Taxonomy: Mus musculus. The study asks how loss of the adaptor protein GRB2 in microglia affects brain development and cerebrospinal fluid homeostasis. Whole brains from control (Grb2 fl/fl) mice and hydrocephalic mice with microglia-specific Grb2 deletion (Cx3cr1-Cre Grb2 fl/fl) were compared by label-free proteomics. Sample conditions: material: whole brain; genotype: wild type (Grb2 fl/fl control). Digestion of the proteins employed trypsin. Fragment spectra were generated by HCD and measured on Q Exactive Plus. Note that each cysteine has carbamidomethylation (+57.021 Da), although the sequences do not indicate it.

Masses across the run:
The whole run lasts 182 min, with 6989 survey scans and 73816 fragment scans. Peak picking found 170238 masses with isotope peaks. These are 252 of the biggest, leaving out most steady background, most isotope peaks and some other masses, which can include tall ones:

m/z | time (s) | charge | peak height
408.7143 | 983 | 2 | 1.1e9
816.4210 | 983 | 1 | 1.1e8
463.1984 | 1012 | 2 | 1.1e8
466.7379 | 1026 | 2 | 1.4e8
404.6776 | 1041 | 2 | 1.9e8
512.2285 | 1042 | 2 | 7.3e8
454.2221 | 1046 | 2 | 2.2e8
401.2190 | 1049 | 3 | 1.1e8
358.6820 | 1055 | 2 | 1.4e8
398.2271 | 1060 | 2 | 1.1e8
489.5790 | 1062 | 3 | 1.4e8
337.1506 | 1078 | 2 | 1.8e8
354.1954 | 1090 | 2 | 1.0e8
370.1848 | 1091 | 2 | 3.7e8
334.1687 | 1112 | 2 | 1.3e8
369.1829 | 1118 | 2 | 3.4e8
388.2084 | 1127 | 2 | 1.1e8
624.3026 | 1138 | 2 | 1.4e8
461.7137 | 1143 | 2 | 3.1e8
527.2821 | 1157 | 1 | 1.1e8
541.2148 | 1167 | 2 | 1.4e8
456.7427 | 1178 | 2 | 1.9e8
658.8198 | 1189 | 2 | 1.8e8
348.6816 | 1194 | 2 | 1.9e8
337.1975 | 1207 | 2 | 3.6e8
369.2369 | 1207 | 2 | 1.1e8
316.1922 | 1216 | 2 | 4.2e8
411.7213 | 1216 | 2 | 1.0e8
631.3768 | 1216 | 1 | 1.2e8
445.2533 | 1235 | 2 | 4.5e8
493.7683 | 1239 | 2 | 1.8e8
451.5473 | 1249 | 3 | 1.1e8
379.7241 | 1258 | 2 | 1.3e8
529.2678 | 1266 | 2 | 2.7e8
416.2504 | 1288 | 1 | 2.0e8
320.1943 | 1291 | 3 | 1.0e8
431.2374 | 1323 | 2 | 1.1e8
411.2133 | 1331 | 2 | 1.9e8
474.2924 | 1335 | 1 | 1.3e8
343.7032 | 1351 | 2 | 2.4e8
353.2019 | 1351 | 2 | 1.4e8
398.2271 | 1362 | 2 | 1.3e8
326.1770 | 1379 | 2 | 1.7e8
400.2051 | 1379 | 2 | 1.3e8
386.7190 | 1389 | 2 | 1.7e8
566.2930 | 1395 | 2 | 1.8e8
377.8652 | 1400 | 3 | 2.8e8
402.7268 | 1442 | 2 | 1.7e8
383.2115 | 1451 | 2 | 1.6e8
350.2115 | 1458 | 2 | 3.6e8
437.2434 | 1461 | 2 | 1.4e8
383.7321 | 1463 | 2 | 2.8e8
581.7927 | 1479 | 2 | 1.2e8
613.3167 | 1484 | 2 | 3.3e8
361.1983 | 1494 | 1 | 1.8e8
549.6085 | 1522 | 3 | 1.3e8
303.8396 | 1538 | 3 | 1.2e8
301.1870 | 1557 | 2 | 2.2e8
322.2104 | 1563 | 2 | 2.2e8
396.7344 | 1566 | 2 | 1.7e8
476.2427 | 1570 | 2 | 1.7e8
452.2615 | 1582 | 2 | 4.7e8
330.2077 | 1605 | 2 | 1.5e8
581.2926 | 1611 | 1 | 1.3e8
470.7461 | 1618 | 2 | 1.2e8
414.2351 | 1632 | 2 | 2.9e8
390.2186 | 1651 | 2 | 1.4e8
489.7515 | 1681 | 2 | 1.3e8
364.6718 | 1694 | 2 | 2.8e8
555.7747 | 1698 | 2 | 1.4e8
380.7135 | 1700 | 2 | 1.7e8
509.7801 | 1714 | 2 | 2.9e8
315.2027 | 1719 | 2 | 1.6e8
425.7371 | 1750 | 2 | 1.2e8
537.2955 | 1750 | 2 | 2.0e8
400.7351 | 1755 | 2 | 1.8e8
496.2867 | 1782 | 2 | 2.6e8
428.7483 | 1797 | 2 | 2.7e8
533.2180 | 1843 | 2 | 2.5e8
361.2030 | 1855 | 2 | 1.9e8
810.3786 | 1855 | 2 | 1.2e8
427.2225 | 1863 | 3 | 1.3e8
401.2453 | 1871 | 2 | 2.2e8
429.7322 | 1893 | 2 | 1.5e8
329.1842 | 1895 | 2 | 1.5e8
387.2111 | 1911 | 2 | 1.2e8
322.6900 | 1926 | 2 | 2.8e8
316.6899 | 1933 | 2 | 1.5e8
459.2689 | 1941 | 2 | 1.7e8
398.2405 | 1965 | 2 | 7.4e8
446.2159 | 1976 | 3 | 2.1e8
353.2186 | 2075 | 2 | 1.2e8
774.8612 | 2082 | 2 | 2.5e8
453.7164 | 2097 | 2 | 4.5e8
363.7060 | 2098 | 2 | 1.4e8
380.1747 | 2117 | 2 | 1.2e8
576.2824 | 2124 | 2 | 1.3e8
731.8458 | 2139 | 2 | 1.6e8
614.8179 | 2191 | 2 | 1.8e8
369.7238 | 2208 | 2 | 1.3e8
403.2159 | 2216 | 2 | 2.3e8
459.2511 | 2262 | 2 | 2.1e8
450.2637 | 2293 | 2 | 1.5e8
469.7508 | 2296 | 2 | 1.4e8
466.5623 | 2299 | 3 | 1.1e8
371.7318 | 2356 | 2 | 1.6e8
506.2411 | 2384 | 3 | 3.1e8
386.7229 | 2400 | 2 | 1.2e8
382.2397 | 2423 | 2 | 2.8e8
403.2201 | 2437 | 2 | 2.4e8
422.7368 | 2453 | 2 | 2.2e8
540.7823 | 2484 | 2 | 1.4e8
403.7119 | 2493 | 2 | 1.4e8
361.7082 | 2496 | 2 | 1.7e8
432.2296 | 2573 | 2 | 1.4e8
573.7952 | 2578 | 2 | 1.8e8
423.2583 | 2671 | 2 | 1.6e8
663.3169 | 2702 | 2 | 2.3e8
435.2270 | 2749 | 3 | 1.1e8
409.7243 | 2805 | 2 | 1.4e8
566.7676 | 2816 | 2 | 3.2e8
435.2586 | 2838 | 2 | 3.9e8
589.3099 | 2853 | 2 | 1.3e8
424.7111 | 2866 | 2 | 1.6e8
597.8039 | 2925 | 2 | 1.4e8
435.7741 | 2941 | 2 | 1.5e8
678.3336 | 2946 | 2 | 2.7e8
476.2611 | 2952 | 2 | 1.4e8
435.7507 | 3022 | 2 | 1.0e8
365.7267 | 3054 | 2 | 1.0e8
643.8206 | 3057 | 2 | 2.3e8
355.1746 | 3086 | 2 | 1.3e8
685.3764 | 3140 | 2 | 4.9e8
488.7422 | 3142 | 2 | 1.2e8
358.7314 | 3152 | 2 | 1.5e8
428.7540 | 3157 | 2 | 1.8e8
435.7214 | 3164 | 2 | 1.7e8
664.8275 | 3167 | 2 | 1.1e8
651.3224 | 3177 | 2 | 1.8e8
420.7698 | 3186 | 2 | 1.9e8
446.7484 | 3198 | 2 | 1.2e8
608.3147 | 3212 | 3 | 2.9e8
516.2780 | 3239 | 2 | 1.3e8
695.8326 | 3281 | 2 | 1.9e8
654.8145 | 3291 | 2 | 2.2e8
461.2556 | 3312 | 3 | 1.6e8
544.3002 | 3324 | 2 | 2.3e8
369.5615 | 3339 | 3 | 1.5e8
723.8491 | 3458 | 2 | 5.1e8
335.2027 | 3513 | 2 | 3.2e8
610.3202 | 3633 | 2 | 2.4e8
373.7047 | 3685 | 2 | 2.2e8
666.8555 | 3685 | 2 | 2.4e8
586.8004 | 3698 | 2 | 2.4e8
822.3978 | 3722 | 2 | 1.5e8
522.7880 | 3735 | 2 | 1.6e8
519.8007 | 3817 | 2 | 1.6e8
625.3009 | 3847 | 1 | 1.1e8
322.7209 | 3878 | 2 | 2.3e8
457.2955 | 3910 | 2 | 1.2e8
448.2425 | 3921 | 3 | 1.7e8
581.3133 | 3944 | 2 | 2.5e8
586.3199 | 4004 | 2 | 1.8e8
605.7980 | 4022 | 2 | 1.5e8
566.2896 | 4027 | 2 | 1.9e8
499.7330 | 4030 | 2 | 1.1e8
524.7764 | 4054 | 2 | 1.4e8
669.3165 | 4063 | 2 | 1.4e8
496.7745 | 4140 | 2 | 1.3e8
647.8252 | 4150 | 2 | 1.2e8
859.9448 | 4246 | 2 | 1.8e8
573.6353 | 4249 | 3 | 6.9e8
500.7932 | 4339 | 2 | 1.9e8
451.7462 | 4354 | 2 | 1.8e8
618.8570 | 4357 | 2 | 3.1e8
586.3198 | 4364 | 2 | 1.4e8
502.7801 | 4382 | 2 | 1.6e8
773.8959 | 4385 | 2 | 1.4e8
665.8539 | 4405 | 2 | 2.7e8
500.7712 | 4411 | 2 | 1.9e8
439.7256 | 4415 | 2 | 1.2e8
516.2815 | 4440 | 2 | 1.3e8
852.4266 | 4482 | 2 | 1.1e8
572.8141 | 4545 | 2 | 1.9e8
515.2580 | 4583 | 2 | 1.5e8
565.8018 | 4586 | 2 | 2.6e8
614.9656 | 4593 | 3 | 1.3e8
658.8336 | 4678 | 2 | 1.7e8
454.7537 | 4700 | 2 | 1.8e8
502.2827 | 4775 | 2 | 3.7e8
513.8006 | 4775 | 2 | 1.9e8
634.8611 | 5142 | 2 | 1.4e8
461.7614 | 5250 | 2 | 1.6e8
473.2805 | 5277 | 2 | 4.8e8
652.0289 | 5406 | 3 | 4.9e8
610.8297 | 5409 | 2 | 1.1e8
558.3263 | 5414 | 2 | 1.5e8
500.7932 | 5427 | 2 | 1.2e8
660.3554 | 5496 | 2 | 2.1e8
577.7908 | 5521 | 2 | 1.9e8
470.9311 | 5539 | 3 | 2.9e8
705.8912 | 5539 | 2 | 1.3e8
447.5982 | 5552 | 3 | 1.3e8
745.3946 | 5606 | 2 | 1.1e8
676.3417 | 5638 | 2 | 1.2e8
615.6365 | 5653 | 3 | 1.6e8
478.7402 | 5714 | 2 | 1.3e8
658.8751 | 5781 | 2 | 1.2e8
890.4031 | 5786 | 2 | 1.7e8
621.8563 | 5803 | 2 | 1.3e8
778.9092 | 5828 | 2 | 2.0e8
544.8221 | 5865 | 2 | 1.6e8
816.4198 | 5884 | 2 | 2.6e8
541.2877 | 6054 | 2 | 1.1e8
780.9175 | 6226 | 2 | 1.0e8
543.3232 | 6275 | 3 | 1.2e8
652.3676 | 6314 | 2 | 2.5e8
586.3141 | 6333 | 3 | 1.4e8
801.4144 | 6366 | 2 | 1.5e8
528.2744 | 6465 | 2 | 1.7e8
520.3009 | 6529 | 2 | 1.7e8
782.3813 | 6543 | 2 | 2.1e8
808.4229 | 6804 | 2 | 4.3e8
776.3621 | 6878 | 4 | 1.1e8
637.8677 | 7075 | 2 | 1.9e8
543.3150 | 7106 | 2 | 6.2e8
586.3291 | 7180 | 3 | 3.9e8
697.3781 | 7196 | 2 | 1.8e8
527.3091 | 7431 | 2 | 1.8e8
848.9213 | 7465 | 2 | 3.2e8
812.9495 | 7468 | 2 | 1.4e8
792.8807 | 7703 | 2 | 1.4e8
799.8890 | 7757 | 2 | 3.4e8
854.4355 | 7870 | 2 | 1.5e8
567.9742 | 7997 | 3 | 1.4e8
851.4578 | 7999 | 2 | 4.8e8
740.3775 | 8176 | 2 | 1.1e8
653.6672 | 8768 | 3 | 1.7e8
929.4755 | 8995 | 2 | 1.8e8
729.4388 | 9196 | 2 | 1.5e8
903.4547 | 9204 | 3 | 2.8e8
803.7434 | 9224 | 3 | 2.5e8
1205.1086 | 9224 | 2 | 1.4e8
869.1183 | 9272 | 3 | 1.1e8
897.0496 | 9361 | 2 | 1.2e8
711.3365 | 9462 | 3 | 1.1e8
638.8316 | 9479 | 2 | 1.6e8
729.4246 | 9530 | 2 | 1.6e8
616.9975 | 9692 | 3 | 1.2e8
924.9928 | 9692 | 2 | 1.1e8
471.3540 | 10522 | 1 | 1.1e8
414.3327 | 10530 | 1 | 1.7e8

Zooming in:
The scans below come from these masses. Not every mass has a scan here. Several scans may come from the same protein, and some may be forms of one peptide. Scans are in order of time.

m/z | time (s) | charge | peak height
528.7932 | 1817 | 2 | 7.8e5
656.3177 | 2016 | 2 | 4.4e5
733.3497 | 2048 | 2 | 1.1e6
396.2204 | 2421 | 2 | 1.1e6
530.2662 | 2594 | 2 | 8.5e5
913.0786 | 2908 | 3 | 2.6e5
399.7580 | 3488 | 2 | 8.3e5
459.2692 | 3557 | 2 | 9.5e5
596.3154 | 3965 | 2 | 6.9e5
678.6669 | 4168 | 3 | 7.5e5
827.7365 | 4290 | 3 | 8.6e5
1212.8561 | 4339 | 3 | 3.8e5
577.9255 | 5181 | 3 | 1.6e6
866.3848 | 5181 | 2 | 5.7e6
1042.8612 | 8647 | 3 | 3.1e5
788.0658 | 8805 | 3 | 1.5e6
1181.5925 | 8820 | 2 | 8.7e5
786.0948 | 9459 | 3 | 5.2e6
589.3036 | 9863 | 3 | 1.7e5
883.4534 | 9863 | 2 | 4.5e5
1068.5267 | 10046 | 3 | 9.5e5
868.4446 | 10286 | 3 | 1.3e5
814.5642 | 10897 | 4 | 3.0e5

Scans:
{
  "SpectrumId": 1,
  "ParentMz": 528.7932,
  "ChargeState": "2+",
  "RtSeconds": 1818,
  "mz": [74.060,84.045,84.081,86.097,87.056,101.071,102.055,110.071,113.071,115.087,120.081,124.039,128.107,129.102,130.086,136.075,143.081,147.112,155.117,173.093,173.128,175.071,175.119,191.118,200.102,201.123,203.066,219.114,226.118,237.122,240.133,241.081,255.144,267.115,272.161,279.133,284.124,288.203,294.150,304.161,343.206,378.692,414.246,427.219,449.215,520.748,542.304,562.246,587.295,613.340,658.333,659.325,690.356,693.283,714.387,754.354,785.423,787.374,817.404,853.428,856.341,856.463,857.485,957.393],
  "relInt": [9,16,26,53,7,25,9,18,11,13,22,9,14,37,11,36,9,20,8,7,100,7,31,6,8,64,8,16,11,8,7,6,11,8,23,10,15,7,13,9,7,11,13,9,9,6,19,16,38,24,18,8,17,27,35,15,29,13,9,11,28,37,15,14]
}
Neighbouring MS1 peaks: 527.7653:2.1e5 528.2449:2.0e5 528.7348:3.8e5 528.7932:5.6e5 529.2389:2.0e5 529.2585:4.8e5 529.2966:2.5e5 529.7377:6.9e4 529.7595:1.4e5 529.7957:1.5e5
What each peak is: 175.119 (y1), 343.206 (y3), 414.246 (y4), 542.304 (y5), 613.340 (y6), 856.463 (y9), 201.123 (b2), 272.161 (b3), 255.144 (y2-NH3), 173.128 (a2), 240.133 (internal AAP), 74.060 (immonium T), 84.045 (immonium Q-NH3), 86.097 (immonium L/I), 101.071 (immonium Q)
Plausible peptides: {"SLAATAQAAPR": "99%"}
Source protein: KH domain-containing RNA-binding protein QKI (Qki, Q9QYS9)

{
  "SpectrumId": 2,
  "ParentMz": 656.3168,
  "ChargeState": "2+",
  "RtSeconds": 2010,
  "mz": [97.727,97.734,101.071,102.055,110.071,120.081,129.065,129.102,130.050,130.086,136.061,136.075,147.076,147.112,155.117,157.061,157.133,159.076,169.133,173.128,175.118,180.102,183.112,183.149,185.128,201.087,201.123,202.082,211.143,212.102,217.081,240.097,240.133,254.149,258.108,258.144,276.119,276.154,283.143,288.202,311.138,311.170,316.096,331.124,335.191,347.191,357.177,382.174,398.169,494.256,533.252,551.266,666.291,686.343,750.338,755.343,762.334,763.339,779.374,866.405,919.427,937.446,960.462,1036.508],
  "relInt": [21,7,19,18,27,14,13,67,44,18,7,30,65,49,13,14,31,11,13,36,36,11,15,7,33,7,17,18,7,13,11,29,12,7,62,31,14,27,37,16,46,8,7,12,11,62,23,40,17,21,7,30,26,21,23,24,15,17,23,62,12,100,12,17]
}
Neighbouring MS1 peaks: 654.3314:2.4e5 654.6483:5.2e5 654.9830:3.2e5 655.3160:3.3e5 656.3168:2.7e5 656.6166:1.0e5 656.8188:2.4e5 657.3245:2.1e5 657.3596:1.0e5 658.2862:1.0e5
What each peak is: 147.112 (y1), 335.191 (y3), 551.266 (y5), 666.291 (y6), 779.374 (y7), 866.405 (y8), 937.446 (y9), 1036.508 (y10), 276.119 (b3), 533.252 (b6), 129.102 (y1-H2O), 130.086 (y1-NH3), 919.427 (y9-H2O), 157.061 (b2-H2O), 258.108 (b3-H2O), 357.177 (b4-H2O), 147.076 (a2), 240.133 (internal VAS-H2O), 258.144 (internal VAS)
Plausible peptides: {"SSTVASLDTDSTK": "99%"}
Source protein: Integrin beta-1-binding protein 1 (Itgb1bp1, O35671)

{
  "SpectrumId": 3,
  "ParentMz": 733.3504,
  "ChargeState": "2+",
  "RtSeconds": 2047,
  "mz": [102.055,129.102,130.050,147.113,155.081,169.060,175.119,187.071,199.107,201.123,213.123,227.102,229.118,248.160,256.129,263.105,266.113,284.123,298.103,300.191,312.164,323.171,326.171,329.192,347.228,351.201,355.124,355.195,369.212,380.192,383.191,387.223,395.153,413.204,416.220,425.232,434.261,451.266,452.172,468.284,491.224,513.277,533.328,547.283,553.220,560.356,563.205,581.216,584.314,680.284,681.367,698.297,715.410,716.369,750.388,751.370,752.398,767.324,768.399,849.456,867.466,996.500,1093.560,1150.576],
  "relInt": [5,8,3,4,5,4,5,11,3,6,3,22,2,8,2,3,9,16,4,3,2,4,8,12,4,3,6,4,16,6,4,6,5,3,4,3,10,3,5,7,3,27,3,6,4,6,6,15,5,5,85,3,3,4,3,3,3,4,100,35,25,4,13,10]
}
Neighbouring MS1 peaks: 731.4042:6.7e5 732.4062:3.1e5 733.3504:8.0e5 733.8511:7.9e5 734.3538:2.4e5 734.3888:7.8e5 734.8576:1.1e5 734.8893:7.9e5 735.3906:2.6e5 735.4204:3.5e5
What each peak is: 175.119 (y1), 329.192 (y3), 416.220 (y4), 513.277 (y5), 584.314 (y6), 681.367 (y7), 768.399 (y8), 867.466 (y9), 996.500 (y10), 1093.560 (y11), 547.283 (y11²⁺), 1150.576 (y12), 187.071 (b2), 698.297 (b7), 312.164 (y3-NH3), 750.388 (y8-H2O), 751.370 (y8-NH3), 849.456 (y9-H2O), 425.232 (y9-H2O²⁺), 169.060 (b2-H2O), 298.103 (b3-H2O), 355.124 (b4-H2O), 452.172 (b5-H2O), 581.216 (b6-H2O), 680.284 (b7-H2O), 767.324 (b8-H2O), 102.055 (a1), 155.081 (internal GP), 199.107 (internal PE-CO), 201.123 (internal EV-CO), 227.102 (internal PE), 229.118 (internal EV), 256.129 (internal SPA), 266.113 (internal EGP-H2O), 284.123 (internal EGP), 326.171 (internal PEV), 355.195 (internal VSPA), 383.191 (internal GPEV), 413.204 (internal PEVS)
Plausible peptides: {"EGEGPEVSPAPSPGR": "99%"}
Source protein: G protein-regulated inducer of neurite outgrowth 3 (Gprin3, Q8BWS5)

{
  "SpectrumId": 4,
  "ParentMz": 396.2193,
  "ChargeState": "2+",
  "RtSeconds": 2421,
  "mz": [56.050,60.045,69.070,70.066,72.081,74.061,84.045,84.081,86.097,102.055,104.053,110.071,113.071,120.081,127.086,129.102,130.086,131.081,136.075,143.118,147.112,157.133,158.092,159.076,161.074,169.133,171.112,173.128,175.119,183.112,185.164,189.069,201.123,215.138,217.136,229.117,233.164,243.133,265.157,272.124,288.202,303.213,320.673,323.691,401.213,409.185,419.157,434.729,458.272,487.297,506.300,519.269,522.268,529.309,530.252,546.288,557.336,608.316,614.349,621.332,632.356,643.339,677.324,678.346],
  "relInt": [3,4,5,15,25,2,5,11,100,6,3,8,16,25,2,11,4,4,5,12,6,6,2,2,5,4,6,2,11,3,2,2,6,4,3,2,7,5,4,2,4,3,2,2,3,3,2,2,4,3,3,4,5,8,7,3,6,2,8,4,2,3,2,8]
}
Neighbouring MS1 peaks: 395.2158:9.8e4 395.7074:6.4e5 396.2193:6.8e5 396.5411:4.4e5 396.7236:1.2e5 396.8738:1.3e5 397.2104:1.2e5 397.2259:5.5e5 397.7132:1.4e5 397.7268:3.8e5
What each peak is: 147.112 (y1), 506.300 (y4), 621.332 (y5), 678.346 (y6), 171.112 (b2), 129.102 (y1-H2O), 130.086 (y1-NH3), 614.349 (y6-CH4SO), 143.118 (a2), 272.124 (internal GDV), 419.157 (internal GDVM[Oxidation]), 72.081 (immonium V), 84.081 (immonium K-NH3), 86.097 (immonium L/I), 104.053 (immonium M)
Plausible peptides: {"IGDVM[Oxidation]LK": "95%"}
Source protein: FERM, ARHGEF and pleckstrin domain-containing protein 1 (Farp1, F8VPU2)

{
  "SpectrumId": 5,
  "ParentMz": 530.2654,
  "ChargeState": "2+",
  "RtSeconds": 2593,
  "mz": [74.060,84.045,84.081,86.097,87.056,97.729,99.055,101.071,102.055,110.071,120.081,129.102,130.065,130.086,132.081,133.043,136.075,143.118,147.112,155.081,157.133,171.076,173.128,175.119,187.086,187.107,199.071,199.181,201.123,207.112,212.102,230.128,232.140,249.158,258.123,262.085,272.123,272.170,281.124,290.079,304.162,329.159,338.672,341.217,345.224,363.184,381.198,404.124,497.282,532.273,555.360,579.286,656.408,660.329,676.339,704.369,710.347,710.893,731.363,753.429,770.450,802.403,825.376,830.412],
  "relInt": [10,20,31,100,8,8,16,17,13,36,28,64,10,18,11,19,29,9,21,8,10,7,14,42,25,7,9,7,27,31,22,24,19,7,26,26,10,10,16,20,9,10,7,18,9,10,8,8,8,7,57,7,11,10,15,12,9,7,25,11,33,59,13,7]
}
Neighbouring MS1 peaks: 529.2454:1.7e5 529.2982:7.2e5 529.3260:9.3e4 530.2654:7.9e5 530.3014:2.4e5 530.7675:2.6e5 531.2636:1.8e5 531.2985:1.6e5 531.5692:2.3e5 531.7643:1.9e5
What each peak is: 175.119 (y1), 232.140 (y2), 345.224 (y3), 555.360 (y5), 656.408 (y6), 770.450 (y7), 290.079 (b2), 404.124 (b3), 753.429 (y7-NH3), 133.043 (a1), 262.085 (a2), 74.060 (immonium T), 84.045 (immonium E-H2O), 86.097 (immonium L/I), 87.056 (immonium N), 102.055 (immonium E)
Plausible peptides: {"CENTPLIGR": "99%"}
Source protein: Protein tweety homolog 3 (Ttyh3, Q6P5F7)

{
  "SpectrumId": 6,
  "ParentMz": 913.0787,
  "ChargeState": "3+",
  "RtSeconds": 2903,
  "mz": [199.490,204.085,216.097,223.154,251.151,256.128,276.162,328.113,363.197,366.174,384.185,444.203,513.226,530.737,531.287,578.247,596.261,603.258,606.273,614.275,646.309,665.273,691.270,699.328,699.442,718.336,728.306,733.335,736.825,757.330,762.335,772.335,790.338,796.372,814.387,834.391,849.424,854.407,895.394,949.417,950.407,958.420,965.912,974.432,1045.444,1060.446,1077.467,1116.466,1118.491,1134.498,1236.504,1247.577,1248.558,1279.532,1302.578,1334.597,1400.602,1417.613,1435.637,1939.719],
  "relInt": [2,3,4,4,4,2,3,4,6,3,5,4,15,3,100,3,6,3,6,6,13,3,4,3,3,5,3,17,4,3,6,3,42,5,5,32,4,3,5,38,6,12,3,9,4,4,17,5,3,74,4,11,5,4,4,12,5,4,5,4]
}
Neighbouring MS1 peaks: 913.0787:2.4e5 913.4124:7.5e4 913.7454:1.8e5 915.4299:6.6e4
What each peak is: 276.162 (y2), 363.197 (y3), 531.287 (y5), 646.309 (y6), 733.335 (y7), 834.391 (y8), 949.417 (y9), 1077.467 (y10), 1134.498 (y11), 1247.577 (y12), 1334.597 (y13), 1435.637 (y14), 718.336 (y14²⁺), 974.432 (y19²⁺), 444.203 (b4), 691.270 (b6), 790.338 (b7), 958.420 (b9), 1045.444 (b10), 1302.578 (b12), 1060.446 (y10-NH3), 530.737 (y10-NH3²⁺), 1116.466 (y11-H2O), 965.912 (y19-NH3²⁺), 513.226 (b5-H2O), 772.335 (b7-H2O), 578.247 (b11-H2O²⁺), 736.825 (b14-H2O²⁺), 762.335 (a7), 216.097 (internal SQ), 256.128 (internal PAS), 384.185 (internal PASQ), 614.275 (internal PASQET)
Plausible peptides: {"GKEESCVPASQETSLGQDTSDPASTR": "99%"}
Source protein: A-kinase anchor protein 1, mitochondrial (Akap1, O08715)

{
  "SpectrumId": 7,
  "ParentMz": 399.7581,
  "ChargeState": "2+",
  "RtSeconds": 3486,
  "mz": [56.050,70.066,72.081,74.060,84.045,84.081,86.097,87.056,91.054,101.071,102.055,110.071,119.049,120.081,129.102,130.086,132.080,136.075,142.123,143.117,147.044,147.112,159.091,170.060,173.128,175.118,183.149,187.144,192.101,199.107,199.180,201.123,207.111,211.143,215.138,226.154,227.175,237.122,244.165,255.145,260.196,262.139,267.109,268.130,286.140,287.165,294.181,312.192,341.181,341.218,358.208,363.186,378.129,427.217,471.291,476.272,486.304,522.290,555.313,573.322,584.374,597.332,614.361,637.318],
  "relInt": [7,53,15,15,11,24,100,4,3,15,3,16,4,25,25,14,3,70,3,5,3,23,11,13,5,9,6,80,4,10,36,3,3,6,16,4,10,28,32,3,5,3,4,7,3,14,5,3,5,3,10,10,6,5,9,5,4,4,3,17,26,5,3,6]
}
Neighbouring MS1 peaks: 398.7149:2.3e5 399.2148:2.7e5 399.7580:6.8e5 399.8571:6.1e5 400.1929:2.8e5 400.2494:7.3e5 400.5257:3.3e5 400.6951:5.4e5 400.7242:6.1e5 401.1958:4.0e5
What each peak is: 147.112 (y1), 244.165 (y2), 358.208 (y3), 471.291 (y4), 584.374 (y5), 215.138 (b2), 129.102 (y1-H2O), 130.086 (y1-NH3), 226.154 (y2-H2O), 341.181 (y3-NH3), 74.060 (a1), 187.144 (a2), 199.180 (internal LL-CO), 227.175 (internal LL), 341.218 (internal LLN), 70.066 (immonium P), 84.081 (immonium K-NH3), 86.097 (immonium L/I), 87.056 (immonium N)
Plausible peptides: {"TLLLNPK": "55%", "LTLLNPK": "40%"}
The evidence is split between these peptides.
Source protein: G protein-regulated inducer of neurite outgrowth 3 (Gprin3, Q8BWS5), if the peptide is right

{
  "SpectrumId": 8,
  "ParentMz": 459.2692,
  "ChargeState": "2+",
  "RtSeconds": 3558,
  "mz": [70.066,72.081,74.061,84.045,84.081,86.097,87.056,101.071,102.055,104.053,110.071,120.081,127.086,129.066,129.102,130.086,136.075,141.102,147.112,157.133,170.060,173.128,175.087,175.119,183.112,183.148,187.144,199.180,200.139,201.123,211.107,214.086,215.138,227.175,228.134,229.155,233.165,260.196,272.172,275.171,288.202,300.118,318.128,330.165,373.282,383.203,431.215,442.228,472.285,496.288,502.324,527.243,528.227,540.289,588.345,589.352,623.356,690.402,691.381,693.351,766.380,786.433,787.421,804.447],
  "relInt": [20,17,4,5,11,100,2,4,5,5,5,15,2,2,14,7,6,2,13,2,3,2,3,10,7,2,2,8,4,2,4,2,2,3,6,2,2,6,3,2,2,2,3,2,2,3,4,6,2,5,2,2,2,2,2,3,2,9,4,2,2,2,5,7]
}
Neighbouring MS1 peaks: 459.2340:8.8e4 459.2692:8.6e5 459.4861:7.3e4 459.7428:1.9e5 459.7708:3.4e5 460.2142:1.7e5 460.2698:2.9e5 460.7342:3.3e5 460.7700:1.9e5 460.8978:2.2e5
What each peak is: 147.112 (y1), 260.196 (y2), 373.282 (y3), 502.324 (y4), 589.352 (y5), 690.402 (y6), 804.447 (y7), 228.134 (b2), 129.102 (y1-H2O), 130.086 (y1-NH3), 786.433 (y7-H2O), 787.421 (y7-NH3), 211.107 (b2-NH3), 527.243 (b5-H2O), 528.227 (b5-NH3), 200.139 (a2), 199.180 (internal LI-CO), 227.175 (internal LI), 300.118 (internal TSE-H2O), 318.128 (internal TSE), 330.165 (internal SEL), 431.215 (internal TSEL), 74.061 (immonium T), 84.045 (immonium E-H2O), 84.081 (immonium K-NH3), 86.097 (immonium L/I), 87.056 (immonium N), 102.055 (immonium E)
Plausible peptides: {"LNTSELIK": "99%"}
Source protein: Chloride channel protein (Clcn3, Q6PGA5)

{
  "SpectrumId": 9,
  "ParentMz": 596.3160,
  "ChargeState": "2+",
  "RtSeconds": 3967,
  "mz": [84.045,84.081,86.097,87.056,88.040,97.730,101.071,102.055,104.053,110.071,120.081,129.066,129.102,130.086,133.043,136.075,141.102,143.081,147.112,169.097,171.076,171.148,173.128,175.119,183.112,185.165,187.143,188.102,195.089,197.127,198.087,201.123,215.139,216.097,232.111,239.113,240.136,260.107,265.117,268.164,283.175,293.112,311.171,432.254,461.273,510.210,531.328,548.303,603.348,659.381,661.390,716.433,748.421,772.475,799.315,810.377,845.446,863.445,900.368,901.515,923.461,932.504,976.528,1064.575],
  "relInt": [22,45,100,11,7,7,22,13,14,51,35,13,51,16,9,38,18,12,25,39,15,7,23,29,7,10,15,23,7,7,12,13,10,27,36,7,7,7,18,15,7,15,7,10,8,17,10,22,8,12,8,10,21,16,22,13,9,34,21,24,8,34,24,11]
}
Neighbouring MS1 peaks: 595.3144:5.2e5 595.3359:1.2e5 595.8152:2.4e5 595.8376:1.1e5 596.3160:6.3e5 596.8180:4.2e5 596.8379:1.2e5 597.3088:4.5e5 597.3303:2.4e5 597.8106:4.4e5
What each peak is: 147.112 (y1), 461.273 (y4), 548.303 (y5), 661.390 (y6), 748.421 (y7), 863.445 (y8), 976.528 (y9), 216.097 (b2), 129.102 (y1-H2O), 130.086 (y1-NH3), 198.087 (b2-H2O), 311.171 (b3-H2O), 87.056 (a1), 188.102 (a2), 84.081 (immonium K-NH3), 86.097 (immonium L/I), 88.040 (immonium D)
Plausible peptides: {"NTLDSISSNIK": "99%"}
Source protein: Prominin-1 (Prom1, O54990)
Probably co-isolated: YEELQVTVGR/2 at m/z 597.31, with 175.119 (y1), 293.112 (b2), 432.254 (y4), 531.328 (y5), 659.381 (y6), 901.515 (y8)

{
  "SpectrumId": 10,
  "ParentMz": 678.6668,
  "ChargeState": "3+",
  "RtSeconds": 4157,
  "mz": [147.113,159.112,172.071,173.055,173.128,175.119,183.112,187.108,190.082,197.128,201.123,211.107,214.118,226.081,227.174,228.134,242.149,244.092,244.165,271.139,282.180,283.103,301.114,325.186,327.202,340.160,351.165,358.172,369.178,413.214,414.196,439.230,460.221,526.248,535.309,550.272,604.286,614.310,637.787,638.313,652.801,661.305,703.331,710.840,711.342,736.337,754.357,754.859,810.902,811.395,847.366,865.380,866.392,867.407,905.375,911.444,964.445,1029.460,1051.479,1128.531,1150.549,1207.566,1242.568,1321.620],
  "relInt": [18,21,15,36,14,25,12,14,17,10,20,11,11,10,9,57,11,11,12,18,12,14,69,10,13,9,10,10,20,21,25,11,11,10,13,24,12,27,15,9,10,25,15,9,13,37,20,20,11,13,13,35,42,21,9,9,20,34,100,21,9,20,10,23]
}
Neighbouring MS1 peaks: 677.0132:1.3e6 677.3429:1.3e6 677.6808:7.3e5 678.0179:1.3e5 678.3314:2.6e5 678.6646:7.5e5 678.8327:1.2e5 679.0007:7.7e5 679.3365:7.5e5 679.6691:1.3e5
What each peak is: 147.113 (y1), 413.214 (y3), 550.272 (y4), 340.160 (y5²⁺), 736.337 (y6), 865.380 (y7), 964.445 (y8), 1051.479 (y9), 526.248 (y9²⁺), 1150.549 (y10), 1207.566 (y11), 604.286 (y11²⁺), 1321.620 (y12), 661.305 (y12²⁺), 710.840 (y13²⁺), 754.357 (y14²⁺), 810.902 (y15²⁺), 173.055 (b2), 301.114 (b3), 414.196 (b4), 614.310 (b6), 811.395 (b16²⁺), 847.366 (y7-H2O), 652.801 (y12-NH3²⁺), 283.103 (b3-H2O), 159.112 (internal SV-CO), 172.071 (internal NG), 173.128 (internal LS-CO), 183.112 (internal LS-H2O), 187.108 (internal SV), 201.123 (internal LS), 214.118 (internal VN), 227.174 (internal LL), 242.149 (internal QL), 244.092 (internal DQ), 271.139 (internal VNG), 358.172 (internal SVNG), 711.342 (y13²⁺ M+1), 754.859 (y14²⁺ M+1)
Plausible peptides: {"GDQLLSVNGVSVEGEHHEK": "99%"}
Source protein: Protein lin-7 homolog A (Lin7a, Q8JZS0) (or a close relative)

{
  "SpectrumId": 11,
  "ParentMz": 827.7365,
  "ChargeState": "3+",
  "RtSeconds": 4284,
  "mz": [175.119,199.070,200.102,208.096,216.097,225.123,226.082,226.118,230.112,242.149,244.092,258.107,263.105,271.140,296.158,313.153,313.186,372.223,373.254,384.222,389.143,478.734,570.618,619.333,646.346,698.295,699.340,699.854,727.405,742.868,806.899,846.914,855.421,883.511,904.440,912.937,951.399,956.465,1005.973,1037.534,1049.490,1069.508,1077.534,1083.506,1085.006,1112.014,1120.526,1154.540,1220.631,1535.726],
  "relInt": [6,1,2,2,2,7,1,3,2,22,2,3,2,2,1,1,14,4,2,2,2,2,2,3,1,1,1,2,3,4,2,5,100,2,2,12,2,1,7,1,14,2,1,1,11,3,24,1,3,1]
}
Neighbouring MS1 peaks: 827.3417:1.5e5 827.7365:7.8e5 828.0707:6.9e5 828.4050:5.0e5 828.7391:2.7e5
What each peak is: 175.119 (y1), 373.254 (y3), 727.405 (y7), 883.511 (y8), 619.333 (y11²⁺), 742.868 (y13²⁺), 806.899 (y14²⁺), 855.421 (y15²⁺), 912.937 (y16²⁺), 1005.973 (y17²⁺), 1049.490 (y18²⁺), 1085.006 (y19²⁺), 1120.526 (y20²⁺), 242.149 (b2), 313.186 (b3), 384.222 (b4), 1220.631 (y11-NH3), 846.914 (y15-NH3²⁺), 1112.014 (y20-NH3²⁺), 225.123 (b2-NH3), 296.158 (b3-NH3), 200.102 (internal QA), 216.097 (internal QS), 226.118 (internal PQ), 230.112 (internal AAS), 258.107 (internal QE), 271.140 (internal QAA), 313.153 (internal PQS), 389.143 (internal SWD), 698.295 (internal PQSCPQ)
Plausible peptides: {"LQAASWDPQSCPQERPAGEVVR": "99%"}
Source protein: Membrane protein MLC1 (Mlc1, Q8VHK5)

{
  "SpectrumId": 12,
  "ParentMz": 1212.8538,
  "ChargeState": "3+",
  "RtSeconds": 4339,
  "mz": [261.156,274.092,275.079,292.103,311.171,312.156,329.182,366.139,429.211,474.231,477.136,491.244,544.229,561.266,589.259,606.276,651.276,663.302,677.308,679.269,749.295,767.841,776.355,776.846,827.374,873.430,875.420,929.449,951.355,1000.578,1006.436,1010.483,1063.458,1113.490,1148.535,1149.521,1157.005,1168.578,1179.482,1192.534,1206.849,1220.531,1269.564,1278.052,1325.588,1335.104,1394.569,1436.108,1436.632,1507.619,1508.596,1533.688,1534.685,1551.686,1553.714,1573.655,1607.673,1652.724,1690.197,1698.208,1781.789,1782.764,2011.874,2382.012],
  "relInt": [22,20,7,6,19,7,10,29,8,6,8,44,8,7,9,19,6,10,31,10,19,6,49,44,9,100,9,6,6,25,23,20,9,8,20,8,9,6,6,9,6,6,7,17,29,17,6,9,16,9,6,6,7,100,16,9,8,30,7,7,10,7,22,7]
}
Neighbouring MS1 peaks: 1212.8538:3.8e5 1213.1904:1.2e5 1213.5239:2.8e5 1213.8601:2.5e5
What each peak is: 261.156 (y2), 491.244 (y4), 606.276 (y5), 677.308 (y6), 873.430 (y8), 1010.483 (y9), 1325.588 (y12), 663.302 (y12²⁺), 1551.686 (y14), 776.355 (y14²⁺), 1652.724 (y15), 1781.789 (y16), 2011.874 (y18), 1006.436 (y18²⁺), 1113.490 (y20²⁺), 1157.005 (y21²⁺), 1335.104 (y24²⁺), 1436.108 (y26²⁺), 1698.208 (y30²⁺), 329.182 (b3), 1573.655 (b28²⁺), 561.266 (y10-H2O²⁺), 1436.632 (y13-H2O), 1533.688 (y14-H2O), 1534.685 (y14-NH3), 767.841 (y14-NH3²⁺), 1269.564 (y23-H2O²⁺), 311.171 (b3-H2O), 312.156 (b3-NH3), 474.231 (b4-H2O), 589.259 (b5-NH3), 749.295 (b6-NH3), 951.355 (b8-NH3), 1063.458 (b9-H2O), 1179.482 (b10-NH3), 1394.569 (b12-NH3), 1508.596 (b13-H2O), 1607.673 (b14-H2O), 1507.619 (b27-NH3²⁺), 1206.849 (prec-H2O³⁺), 275.079 (internal NC), 477.136 (internal NCSD), 679.269 (internal PEGEEH)
Plausible peptides: {"QISYNCSDLDQSN[Deamidated]VTEETPEGEEHPVADTENK": "85%"}
Source protein: SERPINE1 mRNA-binding protein 1 (Serbp1, Q9CY58)

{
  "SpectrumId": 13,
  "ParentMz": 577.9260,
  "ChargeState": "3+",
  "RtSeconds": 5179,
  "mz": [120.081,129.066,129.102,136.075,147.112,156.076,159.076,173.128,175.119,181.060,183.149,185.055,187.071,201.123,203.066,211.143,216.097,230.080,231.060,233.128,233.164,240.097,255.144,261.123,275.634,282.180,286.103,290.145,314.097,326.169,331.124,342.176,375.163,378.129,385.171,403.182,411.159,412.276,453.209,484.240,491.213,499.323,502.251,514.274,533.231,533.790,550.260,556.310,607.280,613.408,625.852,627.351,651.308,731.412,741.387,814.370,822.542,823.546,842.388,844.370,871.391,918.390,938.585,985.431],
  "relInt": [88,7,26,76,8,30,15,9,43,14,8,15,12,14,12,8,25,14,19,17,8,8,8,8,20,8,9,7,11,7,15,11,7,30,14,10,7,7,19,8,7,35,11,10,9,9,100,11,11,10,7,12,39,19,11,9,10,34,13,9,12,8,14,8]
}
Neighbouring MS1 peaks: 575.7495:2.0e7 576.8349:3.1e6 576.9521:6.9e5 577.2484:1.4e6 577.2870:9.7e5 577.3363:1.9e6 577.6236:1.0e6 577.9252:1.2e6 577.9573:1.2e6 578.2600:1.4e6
What each peak is: 175.119 (y1), 290.145 (y2), 453.209 (y3), 550.260 (y4), 275.634 (y4²⁺), 651.308 (y5), 814.370 (y6), 871.391 (y7), 985.431 (y8), 231.060 (b2), 378.129 (b3), 491.213 (b4), 918.390 (b8), 533.231 (y4-NH3), 203.066 (a2), 233.128 (internal PY-CO), 261.123 (internal PY), 120.081 (immonium F), 136.075 (immonium Y)
Plausible peptides: {"DDFLQQNGYTPYDR": "99%"}
Source protein: V-type proton ATPase catalytic subunit A (Atp6v1a, P50516)

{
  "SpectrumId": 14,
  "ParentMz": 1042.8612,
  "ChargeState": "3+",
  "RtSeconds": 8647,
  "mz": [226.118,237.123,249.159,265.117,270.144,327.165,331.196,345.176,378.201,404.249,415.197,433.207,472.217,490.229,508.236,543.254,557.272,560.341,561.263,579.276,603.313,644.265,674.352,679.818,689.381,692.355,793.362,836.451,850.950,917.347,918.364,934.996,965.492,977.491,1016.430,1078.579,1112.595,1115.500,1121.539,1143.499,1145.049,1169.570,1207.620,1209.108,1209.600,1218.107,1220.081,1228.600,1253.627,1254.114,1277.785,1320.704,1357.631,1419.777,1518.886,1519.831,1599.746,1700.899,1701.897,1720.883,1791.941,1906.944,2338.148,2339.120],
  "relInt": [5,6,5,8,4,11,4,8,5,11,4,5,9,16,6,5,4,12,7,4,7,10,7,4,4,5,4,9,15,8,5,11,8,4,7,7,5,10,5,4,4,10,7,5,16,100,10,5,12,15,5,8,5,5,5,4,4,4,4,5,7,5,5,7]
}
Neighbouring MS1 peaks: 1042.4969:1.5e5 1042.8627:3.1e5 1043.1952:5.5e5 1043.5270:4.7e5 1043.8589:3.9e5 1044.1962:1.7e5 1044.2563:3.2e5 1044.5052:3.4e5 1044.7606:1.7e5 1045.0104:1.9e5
What each peak is: 404.249 (y3), 560.341 (y5), 689.381 (y6), 836.451 (y7), 965.492 (y8), 1078.579 (y9), 1207.620 (y10), 1320.704 (y11), 1419.777 (y12), 1720.883 (y15), 1791.941 (y16), 1906.944 (y17), 2338.148 (y21), 1169.570 (y21²⁺), 1218.107 (y22²⁺), 1253.627 (y23²⁺), 345.176 (b4), 508.236 (b5), 692.355 (b7), 1209.108 (y22-H2O²⁺), 1209.600 (y22-NH3²⁺), 226.118 (b3-H2O), 327.165 (b4-H2O), 490.229 (b5-H2O), 603.313 (b6-H2O), 674.352 (b7-H2O), 237.123 (internal TY-CO), 265.117 (internal TY), 378.201 (internal TYI), 433.207 (internal FEGV), 644.265 (internal PPGNYD)
Plausible peptides: {"GSVTYIAPPGNYDASDVVLELEFEGVKEK": "90%"}
Source protein: V-type proton ATPase catalytic subunit A (Atp6v1a, P50516)

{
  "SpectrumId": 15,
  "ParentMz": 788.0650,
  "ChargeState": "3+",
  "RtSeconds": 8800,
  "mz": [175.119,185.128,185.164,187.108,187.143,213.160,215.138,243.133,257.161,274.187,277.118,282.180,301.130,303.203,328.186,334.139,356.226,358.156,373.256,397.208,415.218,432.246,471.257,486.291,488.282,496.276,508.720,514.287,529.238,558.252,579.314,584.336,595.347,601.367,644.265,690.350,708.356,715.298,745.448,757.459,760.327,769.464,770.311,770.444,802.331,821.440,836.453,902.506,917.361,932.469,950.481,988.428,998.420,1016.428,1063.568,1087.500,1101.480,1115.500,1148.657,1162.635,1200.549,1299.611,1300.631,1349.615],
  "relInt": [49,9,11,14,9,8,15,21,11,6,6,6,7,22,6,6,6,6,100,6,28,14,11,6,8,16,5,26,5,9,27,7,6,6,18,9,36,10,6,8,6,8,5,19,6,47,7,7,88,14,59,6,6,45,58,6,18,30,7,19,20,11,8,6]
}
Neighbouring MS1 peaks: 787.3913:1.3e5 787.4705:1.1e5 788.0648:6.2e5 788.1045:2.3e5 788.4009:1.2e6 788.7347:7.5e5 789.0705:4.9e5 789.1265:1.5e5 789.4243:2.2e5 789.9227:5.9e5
What each peak is: 303.203 (y3), 432.246 (y4), 579.314 (y5), 708.356 (y6), 821.440 (y7), 950.481 (y8), 1063.568 (y9), 1162.635 (y10), 185.128 (b2), 282.180 (b3), 1101.480 (b11), 1200.549 (b12), 1299.611 (b13), 415.218 (y4-NH3), 690.350 (y6-H2O), 932.469 (y8-H2O), 334.139 (internal FEG), 529.238 (internal PPGNY), 644.265 (internal PPGNYD)
Plausible peptides: {"IAPPGNYDASDVVLELEFEGVK": "99%"}
Source protein: V-type proton ATPase catalytic subunit A (Atp6v1a, P50516)

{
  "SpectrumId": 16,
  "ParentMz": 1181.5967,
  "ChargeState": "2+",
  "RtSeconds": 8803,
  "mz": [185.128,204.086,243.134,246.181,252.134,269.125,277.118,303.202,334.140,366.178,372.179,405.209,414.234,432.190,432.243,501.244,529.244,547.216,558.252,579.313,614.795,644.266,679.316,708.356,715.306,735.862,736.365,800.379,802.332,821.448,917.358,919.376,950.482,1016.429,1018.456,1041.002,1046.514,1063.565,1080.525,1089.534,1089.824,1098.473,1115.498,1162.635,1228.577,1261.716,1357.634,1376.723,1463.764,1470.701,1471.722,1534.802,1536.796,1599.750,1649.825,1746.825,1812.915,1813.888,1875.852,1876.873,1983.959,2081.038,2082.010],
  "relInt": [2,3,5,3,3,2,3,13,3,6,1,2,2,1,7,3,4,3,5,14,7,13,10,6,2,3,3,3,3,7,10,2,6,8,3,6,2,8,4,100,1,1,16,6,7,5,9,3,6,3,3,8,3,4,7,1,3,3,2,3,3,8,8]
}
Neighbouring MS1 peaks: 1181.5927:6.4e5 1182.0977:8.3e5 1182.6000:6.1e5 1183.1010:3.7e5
The same neutral mass as scan 15, in a different charge state and at about the same time. The peaks in common include scan 15's y3, y4, y5, y6, y7, y8, y9 and y10.
What each peak is: 246.181 (y2), 303.202 (y3), 432.243 (y4), 579.313 (y5), 708.356 (y6), 821.448 (y7), 950.482 (y8), 1063.565 (y9), 1162.635 (y10), 1376.723 (y12), 1463.764 (y13), 1534.802 (y14), 1649.825 (y15), 1983.959 (y18), 1041.002 (y19²⁺), 1089.534 (y20²⁺), 185.128 (b2), 414.234 (y4-H2O), 1080.525 (y20-H2O²⁺), 243.134 (internal LE), 252.134 (internal PPG), 269.125 (internal PGN), 277.118 (internal EF), 334.140 (internal FEG), 366.178 (internal PPGN), 372.179 (internal ELE), 432.190 (internal PGNY), 529.244 (internal PPGNY), 547.216 (internal PGNYD), 644.266 (internal PPGNYD)
Plausible peptides: {"IAPPGNYDASDVVLELEFEGVK": "99%"}
Source protein: V-type proton ATPase catalytic subunit A (Atp6v1a, P50516)

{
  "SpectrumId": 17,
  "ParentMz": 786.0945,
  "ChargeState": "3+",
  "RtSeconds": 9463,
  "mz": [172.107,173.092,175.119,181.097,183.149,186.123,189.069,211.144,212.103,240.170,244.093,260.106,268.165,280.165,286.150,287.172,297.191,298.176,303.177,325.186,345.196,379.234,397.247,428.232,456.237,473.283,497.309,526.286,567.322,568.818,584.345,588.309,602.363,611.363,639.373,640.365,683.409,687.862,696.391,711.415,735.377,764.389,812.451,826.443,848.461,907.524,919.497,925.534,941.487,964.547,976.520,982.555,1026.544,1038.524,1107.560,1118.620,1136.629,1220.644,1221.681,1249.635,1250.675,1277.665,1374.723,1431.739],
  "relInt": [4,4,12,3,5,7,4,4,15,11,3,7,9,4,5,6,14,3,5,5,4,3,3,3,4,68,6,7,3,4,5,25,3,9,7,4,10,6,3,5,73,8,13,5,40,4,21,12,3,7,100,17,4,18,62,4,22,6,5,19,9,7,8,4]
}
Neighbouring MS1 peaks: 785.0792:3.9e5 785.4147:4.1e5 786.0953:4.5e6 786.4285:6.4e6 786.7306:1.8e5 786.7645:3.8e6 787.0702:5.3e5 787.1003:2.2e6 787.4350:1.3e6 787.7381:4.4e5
What each peak is: 175.119 (y1), 303.177 (y2), 473.283 (y4), 588.309 (y5), 735.377 (y6), 848.461 (y7), 919.497 (y8), 976.520 (y9), 1107.560 (y10), 1220.644 (y11), 1277.665 (y12), 1374.723 (y13), 687.862 (y13²⁺), 1431.739 (y14), 287.172 (b3), 497.309 (b5), 584.345 (b6), 683.409 (b7), 812.451 (b8), 925.534 (b9), 982.555 (b10), 1136.629 (b12), 568.818 (b12²⁺), 286.150 (y2-NH3), 1026.544 (y20-H2O²⁺), 907.524 (b9-H2O), 964.547 (b10-H2O), 1118.620 (b12-H2O), 183.149 (internal PL-CO), 186.123 (internal GK), 189.069 (internal MG), 211.144 (internal PL), 212.103 (internal GPG), 260.106 (internal MGA), 268.165 (internal LGP), 280.165 (internal PLS-H2O), 298.176 (internal PLS), 325.186 (internal LGPG), 397.247 (internal PLSV), 526.286 (internal PLSVE), 639.373 (internal PLSVEL)
Plausible peptides: {"TGKPLSVELGPGIMGAIFDGIQR": "99%"}
Source protein: V-type proton ATPase catalytic subunit A (Atp6v1a, P50516)

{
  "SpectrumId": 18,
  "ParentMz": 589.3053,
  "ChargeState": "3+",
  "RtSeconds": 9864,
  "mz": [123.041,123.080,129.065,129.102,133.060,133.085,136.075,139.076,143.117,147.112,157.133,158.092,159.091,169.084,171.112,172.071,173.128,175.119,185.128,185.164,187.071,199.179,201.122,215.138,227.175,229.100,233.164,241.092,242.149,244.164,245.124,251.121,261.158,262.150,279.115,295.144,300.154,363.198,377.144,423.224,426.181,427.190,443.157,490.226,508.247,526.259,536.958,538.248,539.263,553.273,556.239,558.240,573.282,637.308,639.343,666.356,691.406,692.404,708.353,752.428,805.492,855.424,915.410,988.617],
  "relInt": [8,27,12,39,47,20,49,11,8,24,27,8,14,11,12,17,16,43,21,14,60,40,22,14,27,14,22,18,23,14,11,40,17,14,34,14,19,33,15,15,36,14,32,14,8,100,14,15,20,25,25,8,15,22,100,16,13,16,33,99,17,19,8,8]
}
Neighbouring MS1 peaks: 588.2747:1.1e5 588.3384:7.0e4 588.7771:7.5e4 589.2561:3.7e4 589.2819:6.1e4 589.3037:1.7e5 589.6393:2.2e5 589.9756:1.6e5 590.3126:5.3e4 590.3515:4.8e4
What each peak is: 175.119 (y1), 262.150 (y2), 363.198 (y3), 526.259 (y4), 639.343 (y5), 752.428 (y6), 279.115 (b2), 426.181 (b3), 539.263 (b4), 915.410 (b7), 158.092 (y1-NH3), 245.124 (y2-NH3), 508.247 (y4-H2O), 251.121 (a2), 377.144 (internal FND), 490.226 (internal LFND), 136.075 (immonium Y)
Plausible peptides: {"MFFLFNDVLLYTSR": "99%"}
Source protein: FERM, ARHGEF and pleckstrin domain-containing protein 1 (Farp1, F8VPU2)

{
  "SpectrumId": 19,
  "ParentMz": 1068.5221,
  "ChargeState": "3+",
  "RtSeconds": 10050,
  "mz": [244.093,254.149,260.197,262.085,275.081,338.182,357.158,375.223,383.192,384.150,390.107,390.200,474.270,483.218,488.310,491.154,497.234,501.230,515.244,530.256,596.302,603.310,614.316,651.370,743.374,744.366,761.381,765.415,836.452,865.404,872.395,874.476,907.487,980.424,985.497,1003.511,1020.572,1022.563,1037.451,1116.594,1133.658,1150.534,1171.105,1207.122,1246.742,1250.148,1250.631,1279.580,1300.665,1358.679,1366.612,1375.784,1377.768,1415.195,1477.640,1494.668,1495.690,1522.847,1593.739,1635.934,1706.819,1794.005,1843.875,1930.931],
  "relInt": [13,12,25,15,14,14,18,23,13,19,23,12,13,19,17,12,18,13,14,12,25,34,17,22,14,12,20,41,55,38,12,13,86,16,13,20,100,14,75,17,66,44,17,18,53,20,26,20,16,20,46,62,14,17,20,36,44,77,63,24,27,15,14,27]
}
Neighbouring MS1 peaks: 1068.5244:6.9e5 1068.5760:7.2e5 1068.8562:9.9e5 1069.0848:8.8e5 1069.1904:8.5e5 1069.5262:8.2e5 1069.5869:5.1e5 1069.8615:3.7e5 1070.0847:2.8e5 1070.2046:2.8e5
What each peak is: 474.270 (y4), 603.310 (y5), 865.404 (y7), 980.424 (y8), 1037.451 (y9), 1150.534 (y10), 1279.580 (y11), 1366.612 (y12), 1494.668 (y13), 1593.739 (y14), 1706.819 (y15), 1843.875 (y16), 1930.931 (y17), 1171.105 (y21²⁺), 1250.148 (y23²⁺), 1300.665 (y24²⁺), 1415.195 (y26²⁺), 1477.640 (y13-NH3), 357.158 (b3-H2O), 338.182 (internal ISH), 390.107 (internal CND), 491.154 (internal TCND)
Plausible peptides: {"LTCNDTSAALLISHIVQSEIGDFDEALDR": "99%"}
Source protein: FERM, ARHGEF and pleckstrin domain-containing protein 1 (Farp1, F8VPU2)
Probably co-isolated: VDQGTLFELILAANYLDIK/2 at m/z 1068.58, with 260.197 (y2), 375.223 (y3), 488.310 (y4), 501.230 (b5), 614.316 (b6), 651.370 (y5), 761.381 (b7), 765.415 (y6), 836.452 (y7), 907.487 (y8), 1003.511 (b9), 1020.572 (y9), 1116.594 (b10), 1133.658 (y10), 1246.742 (y11), 1375.784 (y12), 1522.847 (y13), 1635.934 (y14), 1794.005 (y16)

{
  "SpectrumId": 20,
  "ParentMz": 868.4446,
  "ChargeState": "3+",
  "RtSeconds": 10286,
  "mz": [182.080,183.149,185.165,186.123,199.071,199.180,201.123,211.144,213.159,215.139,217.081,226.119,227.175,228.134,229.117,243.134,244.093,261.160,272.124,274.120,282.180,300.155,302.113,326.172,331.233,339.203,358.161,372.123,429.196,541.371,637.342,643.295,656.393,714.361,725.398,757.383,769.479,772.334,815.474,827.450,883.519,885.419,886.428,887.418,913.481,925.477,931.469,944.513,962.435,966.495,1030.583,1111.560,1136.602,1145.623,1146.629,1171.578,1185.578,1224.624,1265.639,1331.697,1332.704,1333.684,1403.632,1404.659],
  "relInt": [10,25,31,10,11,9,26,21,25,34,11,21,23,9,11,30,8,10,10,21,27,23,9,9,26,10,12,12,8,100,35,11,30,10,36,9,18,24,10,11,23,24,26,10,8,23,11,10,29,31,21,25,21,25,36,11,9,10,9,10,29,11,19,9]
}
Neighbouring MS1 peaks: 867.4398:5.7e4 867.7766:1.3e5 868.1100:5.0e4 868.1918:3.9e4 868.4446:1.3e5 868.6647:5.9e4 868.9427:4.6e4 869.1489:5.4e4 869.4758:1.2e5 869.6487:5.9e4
What each peak is: 331.233 (y3), 541.371 (y5), 656.393 (y6), 769.479 (y7), 883.519 (y8), 1030.583 (y9), 1145.623 (y10), 1331.697 (y11), 243.134 (b2), 358.161 (b3), 429.196 (b4), 772.334 (b7), 885.419 (b8), 215.139 (a2), 272.124 (internal GDV), 282.180 (internal PIA), 300.155 (internal DAL), 326.172 (internal LDP), 886.428 (b8 M+1), 1146.629 (y10 M+1), 1332.704 (y11 M+1)
Plausible peptides: {"IEDALDDLIGDVWDFNLDPIALK selected as M+3": "99%"}
Source protein: WASH complex subunit 4 (Washc4, Q3UMB9)

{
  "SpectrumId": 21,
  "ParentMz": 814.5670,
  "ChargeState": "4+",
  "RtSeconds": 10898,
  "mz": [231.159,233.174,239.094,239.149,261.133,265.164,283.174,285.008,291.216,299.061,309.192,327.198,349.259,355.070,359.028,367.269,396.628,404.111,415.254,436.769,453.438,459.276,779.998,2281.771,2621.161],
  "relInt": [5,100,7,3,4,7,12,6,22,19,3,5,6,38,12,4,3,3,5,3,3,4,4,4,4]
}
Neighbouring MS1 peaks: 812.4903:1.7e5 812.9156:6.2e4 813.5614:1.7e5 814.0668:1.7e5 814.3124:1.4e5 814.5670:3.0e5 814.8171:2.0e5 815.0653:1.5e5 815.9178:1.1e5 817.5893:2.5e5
What each peak is: nothing assigned
Plausible peptides: none found

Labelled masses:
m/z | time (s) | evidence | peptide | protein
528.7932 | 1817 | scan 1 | SLAATAQAAPR | Qki
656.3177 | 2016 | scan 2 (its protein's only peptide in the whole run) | SSTVASLDTDSTK | Itgb1bp1 (rests on one peptide)
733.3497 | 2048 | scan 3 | EGEGPEVSPAPSPGR | Gprin3
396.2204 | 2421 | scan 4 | IGDVM[Oxidation]LK | Farp1
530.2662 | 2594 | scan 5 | CENTPLIGR | Ttyh3
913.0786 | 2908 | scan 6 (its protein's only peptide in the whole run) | GKEESCVPASQETSLGQDTSDPASTR | Akap1 (rests on one peptide)
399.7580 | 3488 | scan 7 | TLLLNPK (uncertain) | Gprin3, if the peptide is right
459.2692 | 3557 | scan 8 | LNTSELIK | Clcn3
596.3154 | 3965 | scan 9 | NTLDSISSNIK | Prom1
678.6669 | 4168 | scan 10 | GDQLLSVNGVSVEGEHHEK | Lin7a (or a close relative)
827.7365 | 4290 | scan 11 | LQAASWDPQSCPQERPAGEVVR | Mlc1
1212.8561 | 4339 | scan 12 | QISYNCSDLDQSN[Deamidated]VTEETPEGEEHPVADTENK | Serbp1
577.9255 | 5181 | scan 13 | DDFLQQNGYTPYDR | Atp6v1a
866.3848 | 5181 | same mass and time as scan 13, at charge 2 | DDFLQQNGYTPYDR | Atp6v1a
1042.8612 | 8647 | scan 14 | GSVTYIAPPGNYDASDVVLELEFEGVKEK | Atp6v1a
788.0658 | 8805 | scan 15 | IAPPGNYDASDVVLELEFEGVK | Atp6v1a
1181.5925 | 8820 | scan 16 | IAPPGNYDASDVVLELEFEGVK | Atp6v1a
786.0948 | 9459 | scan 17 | TGKPLSVELGPGIMGAIFDGIQR | Atp6v1a
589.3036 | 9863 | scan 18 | MFFLFNDVLLYTSR | Farp1
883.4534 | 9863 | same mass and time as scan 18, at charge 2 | MFFLFNDVLLYTSR | Farp1
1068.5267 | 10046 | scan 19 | LTCNDTSAALLISHIVQSEIGDFDEALDR | Farp1
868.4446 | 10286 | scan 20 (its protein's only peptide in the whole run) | IEDALDDLIGDVWDFNLDPIALK selected as M+3 | Washc4 (rests on one peptide)
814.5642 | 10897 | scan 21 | unknown | -

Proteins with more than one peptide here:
- Scans 4, 18 and 19: 3 peptides of FERM, ARHGEF and pleckstrin domain-containing protein 1 (Farp1, F8VPU2). These scans cover residues 149-177, 626-632 and 781-794 of its 1048 residues.
- Scans 13, 14, 15, 16 and 17: 4 peptides of V-type proton ATPase catalytic subunit A (Atp6v1a, P50516). These scans cover residues 82-104, 174-202 and 517-530 of its 617 residues.